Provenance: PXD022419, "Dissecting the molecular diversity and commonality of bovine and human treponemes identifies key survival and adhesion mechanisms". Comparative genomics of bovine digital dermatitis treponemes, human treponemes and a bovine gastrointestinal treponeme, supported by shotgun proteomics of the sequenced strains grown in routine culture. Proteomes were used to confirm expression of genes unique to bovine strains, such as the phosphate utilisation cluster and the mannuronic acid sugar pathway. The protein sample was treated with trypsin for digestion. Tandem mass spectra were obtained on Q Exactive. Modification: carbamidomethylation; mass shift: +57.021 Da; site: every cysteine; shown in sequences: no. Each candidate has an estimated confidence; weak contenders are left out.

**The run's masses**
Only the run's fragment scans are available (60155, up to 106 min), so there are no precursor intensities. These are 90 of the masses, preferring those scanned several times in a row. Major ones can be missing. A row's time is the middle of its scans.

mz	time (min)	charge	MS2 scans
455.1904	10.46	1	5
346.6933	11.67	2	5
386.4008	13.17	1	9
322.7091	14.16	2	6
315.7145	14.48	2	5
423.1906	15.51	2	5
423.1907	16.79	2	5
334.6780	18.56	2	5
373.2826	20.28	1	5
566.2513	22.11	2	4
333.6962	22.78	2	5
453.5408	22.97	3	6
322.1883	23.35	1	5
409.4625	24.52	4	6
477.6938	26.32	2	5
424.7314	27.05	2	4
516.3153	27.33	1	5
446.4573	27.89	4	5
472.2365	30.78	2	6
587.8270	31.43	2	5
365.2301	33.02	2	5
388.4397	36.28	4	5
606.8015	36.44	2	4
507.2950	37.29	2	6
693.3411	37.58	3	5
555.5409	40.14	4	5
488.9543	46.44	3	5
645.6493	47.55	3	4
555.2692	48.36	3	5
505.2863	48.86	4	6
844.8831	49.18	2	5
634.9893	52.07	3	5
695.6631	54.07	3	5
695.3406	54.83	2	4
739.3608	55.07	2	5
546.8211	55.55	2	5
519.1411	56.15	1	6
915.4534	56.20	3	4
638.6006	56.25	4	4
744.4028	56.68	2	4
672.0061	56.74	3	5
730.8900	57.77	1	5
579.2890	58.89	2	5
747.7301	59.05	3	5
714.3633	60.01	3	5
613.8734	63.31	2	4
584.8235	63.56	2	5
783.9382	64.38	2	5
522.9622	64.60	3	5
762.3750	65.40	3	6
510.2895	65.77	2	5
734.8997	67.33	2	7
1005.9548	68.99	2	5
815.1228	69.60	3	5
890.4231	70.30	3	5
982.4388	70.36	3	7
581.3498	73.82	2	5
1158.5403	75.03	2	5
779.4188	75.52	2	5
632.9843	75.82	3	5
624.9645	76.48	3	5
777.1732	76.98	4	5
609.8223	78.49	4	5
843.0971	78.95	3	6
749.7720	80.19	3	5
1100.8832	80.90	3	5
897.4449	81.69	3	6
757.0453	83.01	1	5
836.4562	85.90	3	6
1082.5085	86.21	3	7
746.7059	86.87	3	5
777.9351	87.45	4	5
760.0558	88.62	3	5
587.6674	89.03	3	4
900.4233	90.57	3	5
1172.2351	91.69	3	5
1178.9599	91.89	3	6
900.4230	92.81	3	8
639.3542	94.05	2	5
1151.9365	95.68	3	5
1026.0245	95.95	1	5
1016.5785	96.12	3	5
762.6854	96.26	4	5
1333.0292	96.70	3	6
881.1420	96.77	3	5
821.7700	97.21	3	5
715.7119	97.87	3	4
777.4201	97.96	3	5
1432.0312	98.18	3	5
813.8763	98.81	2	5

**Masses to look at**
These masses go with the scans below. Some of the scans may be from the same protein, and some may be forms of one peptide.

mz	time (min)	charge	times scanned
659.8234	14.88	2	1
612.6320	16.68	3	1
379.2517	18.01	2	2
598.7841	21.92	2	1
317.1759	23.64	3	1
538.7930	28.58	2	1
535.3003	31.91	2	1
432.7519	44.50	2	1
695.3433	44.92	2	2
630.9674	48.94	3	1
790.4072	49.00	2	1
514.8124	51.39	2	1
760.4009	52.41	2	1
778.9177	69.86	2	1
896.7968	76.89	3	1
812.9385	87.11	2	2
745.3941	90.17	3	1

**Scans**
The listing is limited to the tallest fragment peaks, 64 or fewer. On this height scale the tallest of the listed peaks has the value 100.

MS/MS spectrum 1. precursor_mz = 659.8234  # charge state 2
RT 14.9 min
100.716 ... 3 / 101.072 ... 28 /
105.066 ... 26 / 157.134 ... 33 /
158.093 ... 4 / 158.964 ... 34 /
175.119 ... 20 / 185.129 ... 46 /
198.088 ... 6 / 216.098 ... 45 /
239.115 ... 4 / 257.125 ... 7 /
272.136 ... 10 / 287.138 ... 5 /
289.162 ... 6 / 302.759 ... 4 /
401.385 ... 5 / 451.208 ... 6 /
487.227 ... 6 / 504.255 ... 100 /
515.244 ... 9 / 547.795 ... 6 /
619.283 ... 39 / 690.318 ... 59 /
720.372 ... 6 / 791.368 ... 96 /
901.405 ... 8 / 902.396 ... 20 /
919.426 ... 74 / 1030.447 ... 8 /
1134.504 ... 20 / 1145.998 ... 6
What each peak is: 175.119: y(1), 289.162: y(2), 504.255: y(4), 619.283: y(5), 690.318: y(6), 791.368: y(7), 919.426: y(8), 185.129: b(2), 158.093: y(1)-NH3, 272.136: y(2)-NH3, 487.227: y(4)-NH3, 902.396: y(8)-NH3, 451.208: y(8)-H2O 2+, 515.244: y(9)-H2O 2+, 157.134: a(2), 198.088: int(SQ-H2O), 216.098: int(SQ), 257.125: int(QQ), 287.138: int(ASQ), 101.072: imm Q
Candidates, best first:
1. IASQQTADSQNR - confident
From: VWFA domain-containing protein (TPHV1_30237, A0A0B7GXM1, Treponema phagedenis)

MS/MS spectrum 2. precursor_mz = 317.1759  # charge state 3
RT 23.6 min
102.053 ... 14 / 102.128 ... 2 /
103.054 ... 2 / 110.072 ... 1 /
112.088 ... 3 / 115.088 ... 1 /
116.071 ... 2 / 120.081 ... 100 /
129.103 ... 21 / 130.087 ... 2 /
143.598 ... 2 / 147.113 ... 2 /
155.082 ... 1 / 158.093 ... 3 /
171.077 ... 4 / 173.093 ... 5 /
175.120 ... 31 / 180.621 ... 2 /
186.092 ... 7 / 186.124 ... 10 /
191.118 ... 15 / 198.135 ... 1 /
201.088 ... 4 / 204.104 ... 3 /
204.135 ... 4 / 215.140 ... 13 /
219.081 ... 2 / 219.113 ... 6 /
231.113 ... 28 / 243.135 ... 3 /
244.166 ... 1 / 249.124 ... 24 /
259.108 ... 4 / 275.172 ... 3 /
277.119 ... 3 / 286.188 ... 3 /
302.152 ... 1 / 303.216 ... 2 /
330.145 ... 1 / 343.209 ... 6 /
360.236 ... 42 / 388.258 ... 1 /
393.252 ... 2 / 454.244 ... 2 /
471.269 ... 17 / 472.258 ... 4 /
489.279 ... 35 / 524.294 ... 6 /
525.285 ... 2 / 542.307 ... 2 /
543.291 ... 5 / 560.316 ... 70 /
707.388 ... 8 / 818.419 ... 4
What each peak is: 175.120: y(1), 303.216: y(2), 360.236: y(3), 180.621: y(3) 2+, 489.279: y(4), 560.316: y(5), 707.388: y(6), 243.135: b(2), 158.093: y(1)-NH3, 286.188: y(2)-NH3, 143.598: y(2)-NH3 2+, 343.209: y(3)-NH3, 471.269: y(4)-H2O, 542.307: y(5)-H2O, 543.291: y(5)-NH3, 818.419: y(7)-H2O, 215.140: a(2), 173.093: int(AE-CO), 186.124: int(GK), 191.118: int(FA-CO), 201.088: int(AE), 219.113: int(FA), 249.124: int(EF-CO), 259.108: int(EF-H2O), 277.119: int(EF), 112.088: imm R-NH3, 120.081: imm F
Candidates, best first:
1. LEFAEGKR - confident
From: VWFA domain-containing protein (TPHV1_30237, A0A0B7GXM1, Treponema phagedenis)

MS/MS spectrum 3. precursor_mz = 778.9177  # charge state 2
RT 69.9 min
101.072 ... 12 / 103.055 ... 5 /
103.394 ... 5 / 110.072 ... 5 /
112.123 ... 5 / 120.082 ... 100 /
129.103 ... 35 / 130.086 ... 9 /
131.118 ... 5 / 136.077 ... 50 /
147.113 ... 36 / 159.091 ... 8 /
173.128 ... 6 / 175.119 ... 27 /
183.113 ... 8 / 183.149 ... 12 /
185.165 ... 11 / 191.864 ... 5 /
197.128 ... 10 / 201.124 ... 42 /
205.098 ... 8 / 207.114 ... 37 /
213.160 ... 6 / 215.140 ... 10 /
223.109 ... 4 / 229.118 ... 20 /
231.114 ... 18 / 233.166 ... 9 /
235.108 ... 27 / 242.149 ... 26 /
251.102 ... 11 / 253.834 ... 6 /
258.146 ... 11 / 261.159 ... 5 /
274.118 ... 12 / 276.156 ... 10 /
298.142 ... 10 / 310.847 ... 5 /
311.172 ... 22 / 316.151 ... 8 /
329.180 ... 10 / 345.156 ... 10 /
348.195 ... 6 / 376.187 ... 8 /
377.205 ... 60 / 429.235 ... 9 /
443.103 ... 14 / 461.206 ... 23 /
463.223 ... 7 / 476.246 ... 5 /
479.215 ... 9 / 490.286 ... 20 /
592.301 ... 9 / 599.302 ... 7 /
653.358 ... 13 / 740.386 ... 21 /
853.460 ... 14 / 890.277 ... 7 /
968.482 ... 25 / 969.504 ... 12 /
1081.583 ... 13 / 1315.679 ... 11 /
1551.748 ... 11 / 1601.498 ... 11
What each peak is: 147.113: y(1), 276.156: y(2), 377.205: y(3), 490.286: y(4), 653.358: y(5), 740.386: y(6), 853.460: y(7), 968.482: y(8), 1081.583: y(9), 1315.679: y(11), 242.149: b(3), 329.180: b(4), 476.246: b(5), 129.103: y(1)-H2O, 130.086: y(1)-NH3, 258.146: y(2)-H2O, 311.172: b(4)-H2O, 101.072: a(2), 173.128: int(IS-CO), 183.113: int(IS-H2O), 197.128: int(IT-H2O), 201.124: int(IS), 207.114: int(SF-CO), 215.140: int(IT), 223.109: int(SY-CO), 229.118: int(ID), 233.166: int(FI-CO), 235.108: int(SF), 251.102: int(SY), 261.159: int(FI), 298.142: int(DIS-H2O), 316.151: int(DIS), 348.195: int(ISF), 376.187: int(FID), 429.235: int(IDIS), 463.223: int(SFID), 479.215: int(DISY), 120.082: imm F, 136.077: imm Y
Candidates, best first:
1. GAISFIDISYITEK - confident
From: 1-deoxy-D-xylulose 5-phosphate reductoisomerase (dxr, A0A0B7GUM0, Treponema phagedenis)

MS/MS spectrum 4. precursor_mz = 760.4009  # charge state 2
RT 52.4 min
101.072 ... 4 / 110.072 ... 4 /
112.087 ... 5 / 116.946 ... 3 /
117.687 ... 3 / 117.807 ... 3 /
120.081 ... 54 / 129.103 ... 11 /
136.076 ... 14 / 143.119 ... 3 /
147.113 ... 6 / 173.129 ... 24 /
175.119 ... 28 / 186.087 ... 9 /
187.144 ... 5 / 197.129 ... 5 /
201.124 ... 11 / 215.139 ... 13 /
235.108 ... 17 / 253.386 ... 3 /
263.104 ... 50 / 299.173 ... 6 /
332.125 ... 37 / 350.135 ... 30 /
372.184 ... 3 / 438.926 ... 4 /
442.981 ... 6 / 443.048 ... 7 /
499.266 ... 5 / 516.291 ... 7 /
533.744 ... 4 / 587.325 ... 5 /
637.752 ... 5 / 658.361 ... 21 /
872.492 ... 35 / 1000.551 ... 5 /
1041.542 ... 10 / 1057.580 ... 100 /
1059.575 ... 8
What each peak is: 175.119: y(1), 516.291: y(4), 587.325: y(5), 658.361: y(6), 872.492: y(8), 1000.551: y(9), 1057.580: y(10), 263.104: b(2), 350.135: b(3), 499.266: y(4)-NH3, 332.125: b(3)-H2O, 235.108: a(2), 173.129: int(SI-CO), 186.087: int(GQ), 187.144: int(LT-CO), 197.129: int(LT-H2O), 201.124: int(SI), 215.139: int(LT), 299.173: int(IGQ), 101.072: imm Q, 112.087: imm R-NH3, 120.081: imm F
Candidates, best first:
1. FDSIGQLTAANNLR - confident
From: FAD synthase (FUT82_02985, A0A0B7GWF4, Treponema phagedenis)

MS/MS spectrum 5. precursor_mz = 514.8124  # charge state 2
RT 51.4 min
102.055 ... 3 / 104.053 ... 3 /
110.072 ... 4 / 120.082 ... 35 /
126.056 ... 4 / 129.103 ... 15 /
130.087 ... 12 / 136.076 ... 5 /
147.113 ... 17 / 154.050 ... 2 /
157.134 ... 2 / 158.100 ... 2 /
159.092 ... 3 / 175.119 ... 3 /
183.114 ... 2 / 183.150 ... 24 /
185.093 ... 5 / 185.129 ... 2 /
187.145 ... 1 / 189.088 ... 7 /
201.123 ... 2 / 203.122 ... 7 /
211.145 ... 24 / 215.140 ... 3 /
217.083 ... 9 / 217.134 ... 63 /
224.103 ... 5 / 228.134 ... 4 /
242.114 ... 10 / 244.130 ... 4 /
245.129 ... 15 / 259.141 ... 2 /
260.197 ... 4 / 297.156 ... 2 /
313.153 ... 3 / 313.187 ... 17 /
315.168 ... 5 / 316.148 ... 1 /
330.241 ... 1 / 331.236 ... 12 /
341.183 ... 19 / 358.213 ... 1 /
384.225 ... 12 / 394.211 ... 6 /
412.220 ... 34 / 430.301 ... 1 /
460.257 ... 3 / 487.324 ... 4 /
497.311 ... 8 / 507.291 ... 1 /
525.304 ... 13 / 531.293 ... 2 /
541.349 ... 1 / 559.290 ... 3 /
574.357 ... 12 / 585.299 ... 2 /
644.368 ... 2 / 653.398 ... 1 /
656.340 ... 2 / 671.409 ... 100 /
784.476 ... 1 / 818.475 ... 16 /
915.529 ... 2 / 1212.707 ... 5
What each peak is: 147.113: y(1), 260.197: y(2), 331.236: y(3), 430.301: y(4), 487.324: y(5), 574.357: y(6), 671.409: y(7), 818.475: y(8), 915.529: y(9), 211.145: b(2), 358.213: b(3), 129.103: y(1)-H2O, 130.087: y(1)-NH3, 653.398: y(7)-H2O, 183.150: a(2), 157.134: int(AI-CO), 185.093: int(PS), 185.129: int(AI), 217.134: int(PF-CO), 224.103: int(PSG-H2O), 228.134: int(GVA), 242.114: int(PSG), 244.130: int(SGV), 245.129: int(PF), 315.168: int(SGVA), 341.183: int(PSGV), 412.220: int(PSGVA), 525.304: int(PSGVAI), 120.082: imm F
Candidates, best first:
1. LPFPSGVAIK - confident
From: VWFA domain-containing protein (TPHV1_30237, A0A0B7GXM1, Treponema phagedenis)

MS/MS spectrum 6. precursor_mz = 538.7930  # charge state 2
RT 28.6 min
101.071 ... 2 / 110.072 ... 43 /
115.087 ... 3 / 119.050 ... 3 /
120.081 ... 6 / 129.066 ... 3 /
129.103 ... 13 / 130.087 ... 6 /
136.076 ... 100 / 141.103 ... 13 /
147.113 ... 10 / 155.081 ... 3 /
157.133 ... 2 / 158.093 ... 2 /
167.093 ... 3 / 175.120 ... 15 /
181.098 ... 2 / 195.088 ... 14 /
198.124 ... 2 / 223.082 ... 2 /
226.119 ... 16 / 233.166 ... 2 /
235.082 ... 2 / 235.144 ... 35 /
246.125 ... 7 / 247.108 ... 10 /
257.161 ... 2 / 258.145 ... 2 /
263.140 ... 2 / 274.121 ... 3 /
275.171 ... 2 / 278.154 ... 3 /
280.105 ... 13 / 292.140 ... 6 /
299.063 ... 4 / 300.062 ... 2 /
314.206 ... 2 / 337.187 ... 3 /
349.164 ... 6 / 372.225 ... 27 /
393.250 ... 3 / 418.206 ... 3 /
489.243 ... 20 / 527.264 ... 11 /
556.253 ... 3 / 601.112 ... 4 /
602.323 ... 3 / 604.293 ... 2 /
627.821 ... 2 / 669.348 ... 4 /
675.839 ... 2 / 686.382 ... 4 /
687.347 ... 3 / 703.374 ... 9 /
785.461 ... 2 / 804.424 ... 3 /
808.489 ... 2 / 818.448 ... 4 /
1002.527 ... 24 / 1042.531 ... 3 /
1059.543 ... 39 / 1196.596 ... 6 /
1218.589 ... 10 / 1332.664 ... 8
What each peak is: 147.113: y(1), 275.171: y(2), 372.225: y(3), 686.382: y(6), 785.461: y(7), 129.103: y(1)-H2O, 130.087: y(1)-NH3, 257.161: y(2)-H2O, 258.145: y(2)-NH3, 669.348: y(6)-NH3, 274.121: b(2)-H2O, 687.347: b(6)-H2O, 101.071: a(1), 136.076: imm Y
Candidates, best first:
1. QYVNSLPQK - confident
From: VWFA domain-containing protein (TPHV1_30237, A0A0B7GXM1, Treponema phagedenis)
Probably mixed in: VYPGHGPTTTIANER, 3+, precursor 538.28. Ions: 175.120: y(1), 263.140: b(2), 418.206: y(3), 489.243: y(4), 602.323: y(5), 703.374: y(6), 804.424: y(7), 1002.527: y(9), 1059.543: y(10), 1196.596: y(11)

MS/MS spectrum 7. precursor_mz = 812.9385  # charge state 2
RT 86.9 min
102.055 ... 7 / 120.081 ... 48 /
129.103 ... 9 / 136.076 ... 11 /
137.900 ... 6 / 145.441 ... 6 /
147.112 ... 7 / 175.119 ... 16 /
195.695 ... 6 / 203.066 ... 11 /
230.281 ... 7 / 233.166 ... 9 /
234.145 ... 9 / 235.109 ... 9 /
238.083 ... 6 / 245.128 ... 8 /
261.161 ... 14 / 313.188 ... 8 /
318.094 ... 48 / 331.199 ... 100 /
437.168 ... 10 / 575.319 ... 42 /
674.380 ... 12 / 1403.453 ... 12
What each peak is: 147.112: y(1), 234.145: y(2), 331.199: y(3), 575.319: y(5), 674.380: y(6), 203.066: b(2), 318.094: b(3), 129.103: y(1)-H2O, 313.188: y(3)-H2O, 233.166: int(FL-CO), 245.128: int(PF), 261.161: int(FL), 120.081: imm F
Candidates, best first:
1. SDDFLIFLVPFPSK - confident
From: VWFA domain-containing protein (TPHV1_30237, A0A0B7GXM1, Treponema phagedenis)

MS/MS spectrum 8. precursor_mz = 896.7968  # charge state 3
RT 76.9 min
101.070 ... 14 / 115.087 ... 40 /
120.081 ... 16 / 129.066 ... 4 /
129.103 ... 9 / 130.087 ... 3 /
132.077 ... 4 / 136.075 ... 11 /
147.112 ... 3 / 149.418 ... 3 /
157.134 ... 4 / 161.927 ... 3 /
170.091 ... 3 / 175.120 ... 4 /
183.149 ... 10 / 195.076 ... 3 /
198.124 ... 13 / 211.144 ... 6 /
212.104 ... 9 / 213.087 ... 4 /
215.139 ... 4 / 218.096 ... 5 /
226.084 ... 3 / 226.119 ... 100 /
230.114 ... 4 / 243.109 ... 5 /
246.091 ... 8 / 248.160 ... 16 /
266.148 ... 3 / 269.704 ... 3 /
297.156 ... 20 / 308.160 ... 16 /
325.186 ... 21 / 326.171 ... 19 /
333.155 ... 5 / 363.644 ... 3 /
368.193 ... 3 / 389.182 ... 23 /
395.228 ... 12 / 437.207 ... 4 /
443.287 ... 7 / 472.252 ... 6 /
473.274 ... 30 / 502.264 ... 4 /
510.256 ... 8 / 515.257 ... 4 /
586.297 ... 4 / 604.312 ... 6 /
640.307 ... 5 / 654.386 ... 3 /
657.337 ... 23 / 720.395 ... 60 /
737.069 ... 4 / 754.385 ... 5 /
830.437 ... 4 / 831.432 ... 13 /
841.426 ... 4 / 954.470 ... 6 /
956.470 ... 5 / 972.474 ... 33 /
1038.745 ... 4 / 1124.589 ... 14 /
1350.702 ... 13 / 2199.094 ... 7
What each peak is: 147.112: y(1), 248.160: y(2), 395.228: y(3), 510.256: y(4), 720.395: y(6), 1124.589: y(9), 212.104: b(2), 325.186: b(3), 472.252: b(4), 586.297: b(5), 657.337: b(6), 972.474: b(9), 129.103: y(1)-H2O, 130.087: y(1)-NH3, 830.437: y(7)-H2O, 831.432: y(7)-NH3, 2199.094: y(20)-H2O, 195.076: b(2)-NH3, 308.160: b(3)-NH3, 640.307: b(6)-NH3, 954.470: b(9)-H2O, 183.149: int(PI-CO), 198.124: int(PQ-CO), 211.144: int(PI), 213.087: int(DP), 226.119: int(PQ), 297.156: int(PQA), 326.171: int(PLD), 333.155: int(FNA), 368.193: int(PQAA), 389.182: int(PQY), 502.264: int(PQYL), 101.070: imm Q, 120.081: imm F, 136.075: imm Y
Candidates, best first:
1. NPIFNALSDPQAAPQYLQPLDFTK - confident
From: 1-deoxy-D-xylulose 5-phosphate reductoisomerase (dxr, A0A0B7GUM0, Treponema phagedenis)

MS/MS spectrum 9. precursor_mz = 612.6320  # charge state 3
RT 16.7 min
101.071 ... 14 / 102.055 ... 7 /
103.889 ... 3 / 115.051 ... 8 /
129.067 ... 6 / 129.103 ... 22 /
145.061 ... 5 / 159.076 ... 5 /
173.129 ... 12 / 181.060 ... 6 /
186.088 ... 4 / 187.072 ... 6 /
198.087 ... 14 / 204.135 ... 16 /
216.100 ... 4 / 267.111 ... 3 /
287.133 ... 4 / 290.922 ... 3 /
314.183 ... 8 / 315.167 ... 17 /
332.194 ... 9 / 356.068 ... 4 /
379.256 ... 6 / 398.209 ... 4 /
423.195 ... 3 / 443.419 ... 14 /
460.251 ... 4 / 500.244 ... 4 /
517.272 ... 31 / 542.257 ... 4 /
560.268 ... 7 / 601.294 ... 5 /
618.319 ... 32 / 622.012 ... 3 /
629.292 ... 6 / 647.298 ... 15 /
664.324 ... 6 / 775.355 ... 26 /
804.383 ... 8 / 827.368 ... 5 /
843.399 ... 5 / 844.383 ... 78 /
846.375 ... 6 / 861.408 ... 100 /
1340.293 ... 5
What each peak is: 204.135: y(2), 332.194: y(3), 460.251: y(4), 517.272: y(5), 618.319: y(6), 804.383: y(8), 861.408: y(9), 315.167: b(3), 560.268: b(6), 647.298: b(7), 775.355: b(8), 129.103: y(1)-H2O, 314.183: y(3)-H2O, 500.244: y(5)-NH3, 601.294: y(6)-NH3, 843.399: y(9)-H2O, 398.209: b(4)-H2O, 542.257: b(6)-H2O, 629.292: b(7)-H2O, 844.383: b(9)-H2O, 115.051: int(GG), 145.061: int(SG), 159.076: int(TG), 186.088: int(GQ), 187.072: int(GE), 198.087: int(SQ-H2O), 216.100: int(SQ), 287.133: int(TGQ), 101.071: imm Q, 102.055: imm E
Candidates, best first:
1. KGETSGSQSIGGETGQQGK - confident
From: VWFA domain-containing protein (TPHV1_30237, A0A0B7GXM1, Treponema phagedenis)

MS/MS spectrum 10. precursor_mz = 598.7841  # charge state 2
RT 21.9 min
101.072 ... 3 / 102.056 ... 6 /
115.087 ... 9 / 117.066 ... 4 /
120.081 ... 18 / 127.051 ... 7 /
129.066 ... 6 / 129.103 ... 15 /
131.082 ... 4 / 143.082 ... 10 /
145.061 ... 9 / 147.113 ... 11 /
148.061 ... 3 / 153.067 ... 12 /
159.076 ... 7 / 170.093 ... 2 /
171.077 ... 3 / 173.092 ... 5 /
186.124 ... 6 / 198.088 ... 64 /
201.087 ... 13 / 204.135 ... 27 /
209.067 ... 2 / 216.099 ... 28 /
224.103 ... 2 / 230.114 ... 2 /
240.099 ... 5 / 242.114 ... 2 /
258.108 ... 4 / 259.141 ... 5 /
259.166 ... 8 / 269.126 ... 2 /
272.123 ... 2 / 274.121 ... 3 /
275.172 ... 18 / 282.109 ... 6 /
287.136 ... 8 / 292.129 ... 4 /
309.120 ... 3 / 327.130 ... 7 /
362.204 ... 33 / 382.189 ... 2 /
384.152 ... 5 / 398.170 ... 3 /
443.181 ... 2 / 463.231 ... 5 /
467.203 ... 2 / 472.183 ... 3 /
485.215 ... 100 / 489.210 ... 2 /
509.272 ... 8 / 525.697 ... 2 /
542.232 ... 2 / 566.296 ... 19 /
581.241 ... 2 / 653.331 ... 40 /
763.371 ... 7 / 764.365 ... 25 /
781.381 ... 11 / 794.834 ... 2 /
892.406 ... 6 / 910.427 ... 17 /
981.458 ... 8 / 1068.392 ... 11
What each peak is: 147.113: y(1), 204.135: y(2), 275.172: y(3), 362.204: y(4), 509.272: y(5), 566.296: y(6), 653.331: y(7), 781.381: y(8), 910.427: y(9), 981.458: y(10), 145.061: b(2), 216.099: b(3), 287.136: b(4), 129.103: y(1)-H2O, 186.124: y(2)-H2O, 763.371: y(8)-H2O, 764.365: y(8)-NH3, 382.189: y(8)-H2O 2+, 127.051: b(2)-H2O, 198.088: b(3)-H2O, 269.126: b(4)-H2O, 398.170: b(5)-H2O, 117.066: a(2), 259.141: a(4), 115.087: int(AA-CO), 129.066: int(AG), 131.082: int(SA-CO), 143.082: int(AA), 159.076: int(SA), 173.092: int(AE-CO), 201.087: int(AE), 230.114: int(SAA), 240.099: int(EQ-H2O), 258.108: int(EQ), 272.123: int(AAE), 274.121: int(SGF-H2O), 292.129: int(SGF), 101.072: imm Q, 102.056: imm E, 120.081: imm F
Candidates, best first:
1. GSAAEQSGFSAGK - confident
From: VWFA domain-containing protein (TPHV1_30237, A0A0B7GXM1, Treponema phagedenis)

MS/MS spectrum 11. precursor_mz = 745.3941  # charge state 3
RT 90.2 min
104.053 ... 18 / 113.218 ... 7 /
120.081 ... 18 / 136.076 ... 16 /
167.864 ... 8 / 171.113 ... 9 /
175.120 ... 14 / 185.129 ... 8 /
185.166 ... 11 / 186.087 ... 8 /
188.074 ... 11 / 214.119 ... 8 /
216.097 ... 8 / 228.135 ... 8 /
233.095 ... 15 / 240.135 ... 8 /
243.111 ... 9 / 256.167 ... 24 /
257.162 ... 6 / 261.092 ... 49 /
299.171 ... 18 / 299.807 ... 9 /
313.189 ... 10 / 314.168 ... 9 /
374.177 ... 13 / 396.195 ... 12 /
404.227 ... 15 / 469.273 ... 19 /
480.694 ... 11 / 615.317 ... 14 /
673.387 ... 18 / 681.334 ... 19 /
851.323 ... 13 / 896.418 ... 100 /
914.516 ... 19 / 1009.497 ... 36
What each peak is: 175.120: y(1), 404.227: y(4), 681.334: y(6), 896.418: y(8), 1009.497: y(9), 261.092: b(2), 374.177: b(3), 615.317: b(6), 396.195: y(7)-H2O 2+, 233.095: a(2), 171.113: int(AV), 185.129: int(LA), 186.087: int(NA), 216.097: int(SQ), 228.135: int(IN), 243.111: int(QN), 256.167: int(LAA), 299.171: int(INA), 313.189: int(ALQ), 104.053: imm M, 136.076: imm Y
Candidates, best first:
1. MELAAVINALQAISQNYASAR - fairly confident
From: Ribonuclease H (rnhA, A0A7H8VML9, Treponema phagedenis)

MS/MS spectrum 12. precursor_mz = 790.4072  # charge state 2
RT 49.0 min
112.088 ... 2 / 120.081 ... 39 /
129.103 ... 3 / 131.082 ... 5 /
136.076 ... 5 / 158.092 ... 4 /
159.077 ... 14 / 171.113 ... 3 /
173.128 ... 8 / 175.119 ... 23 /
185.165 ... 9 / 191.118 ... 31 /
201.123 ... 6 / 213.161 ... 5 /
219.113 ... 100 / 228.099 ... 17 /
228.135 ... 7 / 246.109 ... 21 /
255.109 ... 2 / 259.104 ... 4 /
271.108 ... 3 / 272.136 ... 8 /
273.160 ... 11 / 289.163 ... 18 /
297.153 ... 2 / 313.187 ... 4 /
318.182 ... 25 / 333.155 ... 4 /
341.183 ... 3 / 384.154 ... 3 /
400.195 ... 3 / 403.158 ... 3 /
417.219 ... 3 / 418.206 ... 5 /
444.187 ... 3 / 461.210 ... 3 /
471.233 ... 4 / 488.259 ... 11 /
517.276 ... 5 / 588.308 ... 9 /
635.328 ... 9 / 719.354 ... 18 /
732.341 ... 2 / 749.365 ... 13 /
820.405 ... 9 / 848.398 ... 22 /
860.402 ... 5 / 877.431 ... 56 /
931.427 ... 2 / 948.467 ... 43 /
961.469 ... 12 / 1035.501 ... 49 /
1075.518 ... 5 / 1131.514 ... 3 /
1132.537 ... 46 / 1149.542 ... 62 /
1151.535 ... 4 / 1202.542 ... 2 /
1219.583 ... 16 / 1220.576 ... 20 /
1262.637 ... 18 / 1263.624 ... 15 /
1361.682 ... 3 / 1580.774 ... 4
What each peak is: 175.119: y(1), 289.163: y(2), 417.219: y(3), 488.259: y(4), 635.328: y(5), 749.365: y(6), 820.405: y(7), 877.431: y(8), 948.467: y(9), 1035.501: y(10), 1149.542: y(11), 1262.637: y(12), 1361.682: y(13), 219.113: b(2), 318.182: b(3), 158.092: y(1)-NH3, 272.136: y(2)-NH3, 400.195: y(3)-NH3, 471.233: y(4)-NH3, 732.341: y(6)-NH3, 860.402: y(8)-NH3, 1075.518: b(11)-NH3, 191.118: a(2), 131.082: int(SA-CO), 159.077: int(SA), 171.113: int(AV), 185.165: int(VL-CO), 213.161: int(VL), 228.135: int(LN), 333.155: int(ANF), 112.088: imm R-NH3, 120.081: imm F
Candidates, best first:
1. FAVLNSAGANFAQNR - confident
From: VWFA domain-containing protein (TPHV1_30237, A0A0B7GXM1, Treponema phagedenis)

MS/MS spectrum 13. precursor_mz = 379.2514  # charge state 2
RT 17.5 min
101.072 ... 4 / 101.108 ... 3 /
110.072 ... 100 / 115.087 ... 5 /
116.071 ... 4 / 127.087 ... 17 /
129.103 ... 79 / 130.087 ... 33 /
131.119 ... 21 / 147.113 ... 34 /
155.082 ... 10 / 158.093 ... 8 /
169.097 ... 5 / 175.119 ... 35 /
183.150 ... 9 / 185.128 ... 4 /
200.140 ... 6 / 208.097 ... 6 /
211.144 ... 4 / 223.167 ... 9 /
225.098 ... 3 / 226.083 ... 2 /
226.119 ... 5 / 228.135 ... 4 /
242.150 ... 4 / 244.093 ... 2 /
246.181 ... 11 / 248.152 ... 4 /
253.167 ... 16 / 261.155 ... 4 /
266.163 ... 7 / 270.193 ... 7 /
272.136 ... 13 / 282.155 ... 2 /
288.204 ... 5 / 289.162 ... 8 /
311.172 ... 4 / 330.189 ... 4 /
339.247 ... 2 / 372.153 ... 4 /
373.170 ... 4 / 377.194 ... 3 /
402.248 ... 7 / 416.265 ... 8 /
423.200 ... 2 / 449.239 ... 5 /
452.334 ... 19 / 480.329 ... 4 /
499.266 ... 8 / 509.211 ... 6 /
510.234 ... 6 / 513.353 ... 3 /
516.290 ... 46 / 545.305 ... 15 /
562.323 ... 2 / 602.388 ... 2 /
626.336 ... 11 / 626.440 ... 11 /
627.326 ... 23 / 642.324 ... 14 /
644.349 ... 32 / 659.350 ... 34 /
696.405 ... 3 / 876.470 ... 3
What each peak is: none
Candidates, best first: no peptide assigned

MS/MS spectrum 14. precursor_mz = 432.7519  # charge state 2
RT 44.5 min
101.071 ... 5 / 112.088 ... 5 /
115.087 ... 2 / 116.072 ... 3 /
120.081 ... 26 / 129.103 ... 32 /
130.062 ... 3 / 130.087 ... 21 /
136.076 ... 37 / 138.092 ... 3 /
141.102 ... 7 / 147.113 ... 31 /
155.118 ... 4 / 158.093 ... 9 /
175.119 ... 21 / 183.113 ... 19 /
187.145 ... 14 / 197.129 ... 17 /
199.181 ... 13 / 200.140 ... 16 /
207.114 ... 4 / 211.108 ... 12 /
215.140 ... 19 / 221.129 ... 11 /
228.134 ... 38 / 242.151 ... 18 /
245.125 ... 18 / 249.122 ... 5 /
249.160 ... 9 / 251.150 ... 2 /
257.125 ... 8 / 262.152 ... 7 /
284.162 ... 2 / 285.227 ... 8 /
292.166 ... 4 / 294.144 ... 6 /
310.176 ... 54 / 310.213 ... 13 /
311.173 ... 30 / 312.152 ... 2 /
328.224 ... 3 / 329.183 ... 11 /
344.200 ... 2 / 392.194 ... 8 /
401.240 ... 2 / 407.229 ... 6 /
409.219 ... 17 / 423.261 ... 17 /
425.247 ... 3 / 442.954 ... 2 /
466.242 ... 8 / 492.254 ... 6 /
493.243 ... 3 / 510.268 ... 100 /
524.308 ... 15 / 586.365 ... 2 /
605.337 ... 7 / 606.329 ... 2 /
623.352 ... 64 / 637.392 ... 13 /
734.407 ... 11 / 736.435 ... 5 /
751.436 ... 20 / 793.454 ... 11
What each peak is: 175.119: y(1), 262.152: y(2), 409.219: y(3), 510.268: y(4), 623.352: y(5), 736.435: y(6), 793.454: y(7), 242.151: b(3), 158.093: y(1)-NH3, 245.125: y(2)-NH3, 392.194: y(3)-NH3, 492.254: y(4)-H2O, 493.243: y(4)-NH3, 605.337: y(5)-H2O, 606.329: y(5)-NH3, 101.071: a(2), 310.213: int(LIT-H2O), 328.224: int(LIT), 112.088: imm R-NH3, 120.081: imm F
Candidates, best first:
1. AGLITFSR - confident
From: FAD synthase (FUT82_02985, A0A0B7GWF4, Treponema phagedenis)

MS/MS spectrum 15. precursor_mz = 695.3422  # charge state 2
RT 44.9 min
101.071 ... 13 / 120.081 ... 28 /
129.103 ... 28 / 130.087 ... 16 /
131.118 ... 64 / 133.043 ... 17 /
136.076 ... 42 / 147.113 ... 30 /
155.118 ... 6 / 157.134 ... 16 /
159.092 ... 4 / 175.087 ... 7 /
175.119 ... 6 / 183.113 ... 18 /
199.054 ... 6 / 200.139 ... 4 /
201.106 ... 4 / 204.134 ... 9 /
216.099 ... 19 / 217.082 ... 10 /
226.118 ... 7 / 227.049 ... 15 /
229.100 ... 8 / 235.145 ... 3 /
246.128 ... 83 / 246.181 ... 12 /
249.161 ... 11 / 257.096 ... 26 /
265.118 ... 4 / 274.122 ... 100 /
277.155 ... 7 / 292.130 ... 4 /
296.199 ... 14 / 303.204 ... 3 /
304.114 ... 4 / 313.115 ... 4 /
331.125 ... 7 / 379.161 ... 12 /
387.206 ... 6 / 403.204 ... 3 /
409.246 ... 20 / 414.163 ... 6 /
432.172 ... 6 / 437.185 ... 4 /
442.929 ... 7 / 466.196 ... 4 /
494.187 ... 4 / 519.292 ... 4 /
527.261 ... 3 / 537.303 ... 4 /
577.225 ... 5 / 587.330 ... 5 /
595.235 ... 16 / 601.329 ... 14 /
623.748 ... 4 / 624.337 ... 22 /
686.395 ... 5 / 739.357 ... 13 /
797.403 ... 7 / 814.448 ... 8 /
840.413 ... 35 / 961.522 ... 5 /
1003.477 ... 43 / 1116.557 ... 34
What each peak is: 147.113: y(1), 246.181: y(2), 409.246: y(3), 537.303: y(4), 624.337: y(5), 739.357: y(6), 840.413: y(7), 1003.477: y(8), 1116.557: y(9), 274.122: b(2), 387.206: b(3), 129.103: y(1)-H2O, 130.087: y(1)-NH3, 519.292: y(4)-H2O, 246.128: a(2), 216.099: int(SQ), 217.082: int(TD), 249.161: int(LY-CO), 265.118: int(YT), 277.155: int(LY), 292.130: int(QY), 304.114: int(TDS), 313.115: int(DSQ-H2O), 331.125: int(DSQ), 379.161: int(SQY), 432.172: int(TDSQ), 437.185: int(CLY), 494.187: int(DSQY), 101.071: imm Q, 133.043: imm C(cam), 136.076: imm Y
Candidates, best first:
1. ICLYTDSQYVK - confident
From: Ribonuclease H (rnhA, A0A7H8VML9, Treponema phagedenis)
Probably mixed in: LTNTFQVAINNR, 2+, precursor 695.88. Ions: 175.119: y(1), 403.204: y(3), 587.330: y(5), 686.395: y(6), 961.522: y(8)

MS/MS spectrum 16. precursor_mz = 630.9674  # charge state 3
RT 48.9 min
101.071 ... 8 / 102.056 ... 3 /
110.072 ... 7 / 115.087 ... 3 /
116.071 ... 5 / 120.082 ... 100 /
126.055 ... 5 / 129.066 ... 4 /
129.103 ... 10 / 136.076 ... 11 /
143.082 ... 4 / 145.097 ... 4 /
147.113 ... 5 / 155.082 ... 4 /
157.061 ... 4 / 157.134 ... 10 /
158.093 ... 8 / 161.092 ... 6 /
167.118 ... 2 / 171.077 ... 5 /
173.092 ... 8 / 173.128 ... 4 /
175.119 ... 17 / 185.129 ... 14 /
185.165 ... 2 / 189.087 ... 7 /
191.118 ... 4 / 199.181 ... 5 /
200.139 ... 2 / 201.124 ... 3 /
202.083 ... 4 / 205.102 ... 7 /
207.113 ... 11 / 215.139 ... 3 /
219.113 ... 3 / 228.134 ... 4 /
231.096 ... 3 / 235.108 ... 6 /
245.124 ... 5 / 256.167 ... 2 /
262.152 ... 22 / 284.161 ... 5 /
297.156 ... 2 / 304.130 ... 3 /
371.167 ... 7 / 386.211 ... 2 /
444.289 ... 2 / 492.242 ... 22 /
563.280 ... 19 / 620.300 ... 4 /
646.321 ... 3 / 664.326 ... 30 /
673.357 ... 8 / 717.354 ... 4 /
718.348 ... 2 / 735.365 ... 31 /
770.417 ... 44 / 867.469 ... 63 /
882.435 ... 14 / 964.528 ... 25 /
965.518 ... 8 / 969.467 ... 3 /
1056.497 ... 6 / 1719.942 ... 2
What each peak is: 175.119: y(1), 262.152: y(2), 492.242: y(4), 563.280: y(5), 664.326: y(6), 735.365: y(7), 882.435: y(8), 969.467: y(9), 1056.497: y(10), 189.087: b(2), 158.093: y(1)-NH3, 245.124: y(2)-NH3, 646.321: y(6)-H2O, 717.354: y(7)-H2O, 171.077: b(2)-H2O, 284.161: b(3)-H2O, 161.092: a(2), 145.097: int(AT-CO), 155.082: int(AT-H2O), 173.092: int(AT), 173.128: int(SL-CO), 191.118: int(FA-CO), 200.139: int(LN-CO), 201.124: int(SL), 202.083: int(NS), 207.113: int(SF-CO), 219.113: int(FA), 228.134: int(LN), 231.096: int(TE), 235.108: int(SF), 101.071: imm Q, 102.056: imm E, 120.082: imm F
Candidates, best first:
1. TSLNSFGQSSFATATESR - confident
From: VWFA domain-containing protein (TPHV1_30237, A0A0B7GXM1, Treponema phagedenis)

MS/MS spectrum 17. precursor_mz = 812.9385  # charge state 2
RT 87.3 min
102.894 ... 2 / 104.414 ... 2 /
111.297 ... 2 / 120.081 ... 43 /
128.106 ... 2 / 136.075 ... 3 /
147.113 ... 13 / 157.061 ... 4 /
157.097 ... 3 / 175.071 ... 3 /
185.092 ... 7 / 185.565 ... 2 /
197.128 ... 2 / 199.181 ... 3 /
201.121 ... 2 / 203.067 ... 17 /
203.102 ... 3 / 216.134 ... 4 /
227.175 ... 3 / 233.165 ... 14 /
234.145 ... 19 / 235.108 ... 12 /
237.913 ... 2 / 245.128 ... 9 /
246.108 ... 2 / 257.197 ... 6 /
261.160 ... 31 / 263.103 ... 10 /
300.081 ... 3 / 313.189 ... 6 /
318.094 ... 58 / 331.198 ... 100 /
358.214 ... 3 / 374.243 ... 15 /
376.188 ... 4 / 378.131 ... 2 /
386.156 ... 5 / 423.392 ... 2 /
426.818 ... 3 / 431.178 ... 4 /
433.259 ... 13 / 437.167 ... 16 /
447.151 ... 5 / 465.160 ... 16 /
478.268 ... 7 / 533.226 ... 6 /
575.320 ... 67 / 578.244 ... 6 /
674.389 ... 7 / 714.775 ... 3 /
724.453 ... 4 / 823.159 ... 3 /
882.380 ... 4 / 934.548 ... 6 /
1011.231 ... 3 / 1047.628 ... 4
The same precursor as scan 7 and at about the same time. Shared peaks include scan 7's b(2), b(3), y(1), y(2), y(3), y(5) and y(6).
What each peak is: 147.113: y(1), 234.145: y(2), 331.198: y(3), 478.268: y(4), 575.320: y(5), 674.389: y(6), 934.548: y(8), 1047.628: y(9), 203.067: b(2), 318.094: b(3), 465.160: b(4), 578.244: b(5), 216.134: y(2)-H2O, 313.189: y(3)-H2O, 300.081: b(3)-H2O, 447.151: b(4)-H2O, 175.071: a(2), 437.167: a(4), 157.097: int(PS-CO), 185.092: int(PS), 197.128: int(VP), 199.181: int(LI-CO), 227.175: int(LI), 233.165: int(FL-CO), 235.108: int(DF-CO), 245.128: int(PF), 261.160: int(FL), 263.103: int(DF), 374.243: int(FLI), 376.188: int(DFL), 378.131: int(DDF), 120.081: imm F
Candidates, best first:
1. SDDFLIFLVPFPSK - confident
From: VWFA domain-containing protein (TPHV1_30237, A0A0B7GXM1, Treponema phagedenis)

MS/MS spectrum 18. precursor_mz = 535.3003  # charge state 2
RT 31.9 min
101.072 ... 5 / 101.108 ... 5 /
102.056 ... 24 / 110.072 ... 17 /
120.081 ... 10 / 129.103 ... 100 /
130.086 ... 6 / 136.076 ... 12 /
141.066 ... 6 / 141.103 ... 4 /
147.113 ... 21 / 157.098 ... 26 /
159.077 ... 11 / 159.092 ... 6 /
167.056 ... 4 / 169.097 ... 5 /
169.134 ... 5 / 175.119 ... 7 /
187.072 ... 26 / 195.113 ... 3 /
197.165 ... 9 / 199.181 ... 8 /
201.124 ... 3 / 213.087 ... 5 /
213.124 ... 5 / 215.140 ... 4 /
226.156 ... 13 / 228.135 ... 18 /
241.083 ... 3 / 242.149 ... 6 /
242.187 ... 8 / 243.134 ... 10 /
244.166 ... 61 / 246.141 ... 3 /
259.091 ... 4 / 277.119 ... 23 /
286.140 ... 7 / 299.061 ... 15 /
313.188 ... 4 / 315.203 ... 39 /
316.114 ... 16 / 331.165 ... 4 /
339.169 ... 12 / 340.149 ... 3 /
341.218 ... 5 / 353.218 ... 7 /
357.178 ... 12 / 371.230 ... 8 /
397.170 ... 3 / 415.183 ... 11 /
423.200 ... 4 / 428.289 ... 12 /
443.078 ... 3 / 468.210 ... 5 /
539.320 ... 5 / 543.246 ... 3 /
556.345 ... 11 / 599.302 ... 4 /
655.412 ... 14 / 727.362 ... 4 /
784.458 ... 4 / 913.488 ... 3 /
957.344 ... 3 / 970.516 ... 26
What each peak is: 147.113: y(1), 244.166: y(2), 315.203: y(3), 428.289: y(4), 556.345: y(5), 655.412: y(6), 784.458: y(7), 970.516: y(9), 157.098: b(2), 286.140: b(3), 415.183: b(4), 130.086: y(1)-NH3, 226.156: y(2)-H2O, 539.320: y(5)-NH3, 397.170: b(4)-H2O, 129.103: a(2), 141.103: int(AP-CO), 159.077: int(GE-CO), 169.097: int(AP), 187.072: int(GE), 228.135: int(VQ), 241.083: int(EE-H2O), 242.149: int(QI), 259.091: int(EE), 313.188: int(QIA), 316.114: int(GEE), 339.169: int(EVQ-H2O), 341.218: int(VQI), 357.178: int(EVQ), 101.072: imm Q, 101.108: imm K, 102.056: imm E
Candidates, best first:
1. VGEEVQIAPK - confident
From: VWFA domain-containing protein (TPHV1_30237, A0A0B7GXM1, Treponema phagedenis)

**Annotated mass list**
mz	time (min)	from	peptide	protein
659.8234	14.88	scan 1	IASQQTADSQNR	VWFA domain-containing protein (A0A0B7GXM1)
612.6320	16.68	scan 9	KGETSGSQSIGGETGQQGK	VWFA domain-containing protein (A0A0B7GXM1)
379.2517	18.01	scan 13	no label	-
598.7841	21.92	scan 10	GSAAEQSGFSAGK	VWFA domain-containing protein (A0A0B7GXM1)
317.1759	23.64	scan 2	LEFAEGKR	VWFA domain-containing protein (A0A0B7GXM1)
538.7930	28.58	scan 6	QYVNSLPQK	VWFA domain-containing protein (A0A0B7GXM1)
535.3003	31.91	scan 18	VGEEVQIAPK	VWFA domain-containing protein (A0A0B7GXM1)
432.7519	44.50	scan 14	AGLITFSR	FAD synthase (A0A0B7GWF4)
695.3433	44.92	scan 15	ICLYTDSQYVK	rnhA
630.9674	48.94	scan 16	TSLNSFGQSSFATATESR	VWFA domain-containing protein (A0A0B7GXM1)
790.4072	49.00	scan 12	FAVLNSAGANFAQNR	VWFA domain-containing protein (A0A0B7GXM1)
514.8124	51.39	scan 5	LPFPSGVAIK	VWFA domain-containing protein (A0A0B7GXM1)
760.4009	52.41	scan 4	FDSIGQLTAANNLR	FAD synthase (A0A0B7GWF4)
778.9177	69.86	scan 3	GAISFIDISYITEK	dxr
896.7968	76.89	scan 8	NPIFNALSDPQAAPQYLQPLDFTK	dxr
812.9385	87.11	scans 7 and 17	SDDFLIFLVPFPSK	VWFA domain-containing protein (A0A0B7GXM1)
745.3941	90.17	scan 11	MELAAVINALQAISQNYASAR	rnhA

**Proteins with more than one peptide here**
- Scans 1, 2, 5, 6, 7, 9, 10, 12, 16, 17 and 18: 10 peptides of VWFA domain-containing protein (TPHV1_30237, A0A0B7GXM1, Treponema phagedenis). These scans cover residues 121-129, 181-190, 226-257, 476-485, 504-511, 612-629, 639-665 and 719-732 of its 803 residues.
- Scans 3 and 8: 2 peptides of 1-deoxy-D-xylulose 5-phosphate reductoisomerase (dxr, A0A0B7GUM0, Treponema phagedenis). These scans cover residues 253-276 and 324-337 of its 373 residues.
- Scans 4 and 14: 2 peptides of FAD synthase (FUT82_02985, A0A0B7GWF4, Treponema phagedenis). These scans cover residues 53-60 and 153-166 of its 276 residues.
- Scans 11 and 15: 2 peptides of Ribonuclease H (rnhA, A0A7H8VML9, Treponema phagedenis). These scans cover residues 50-81 of its 151 residues.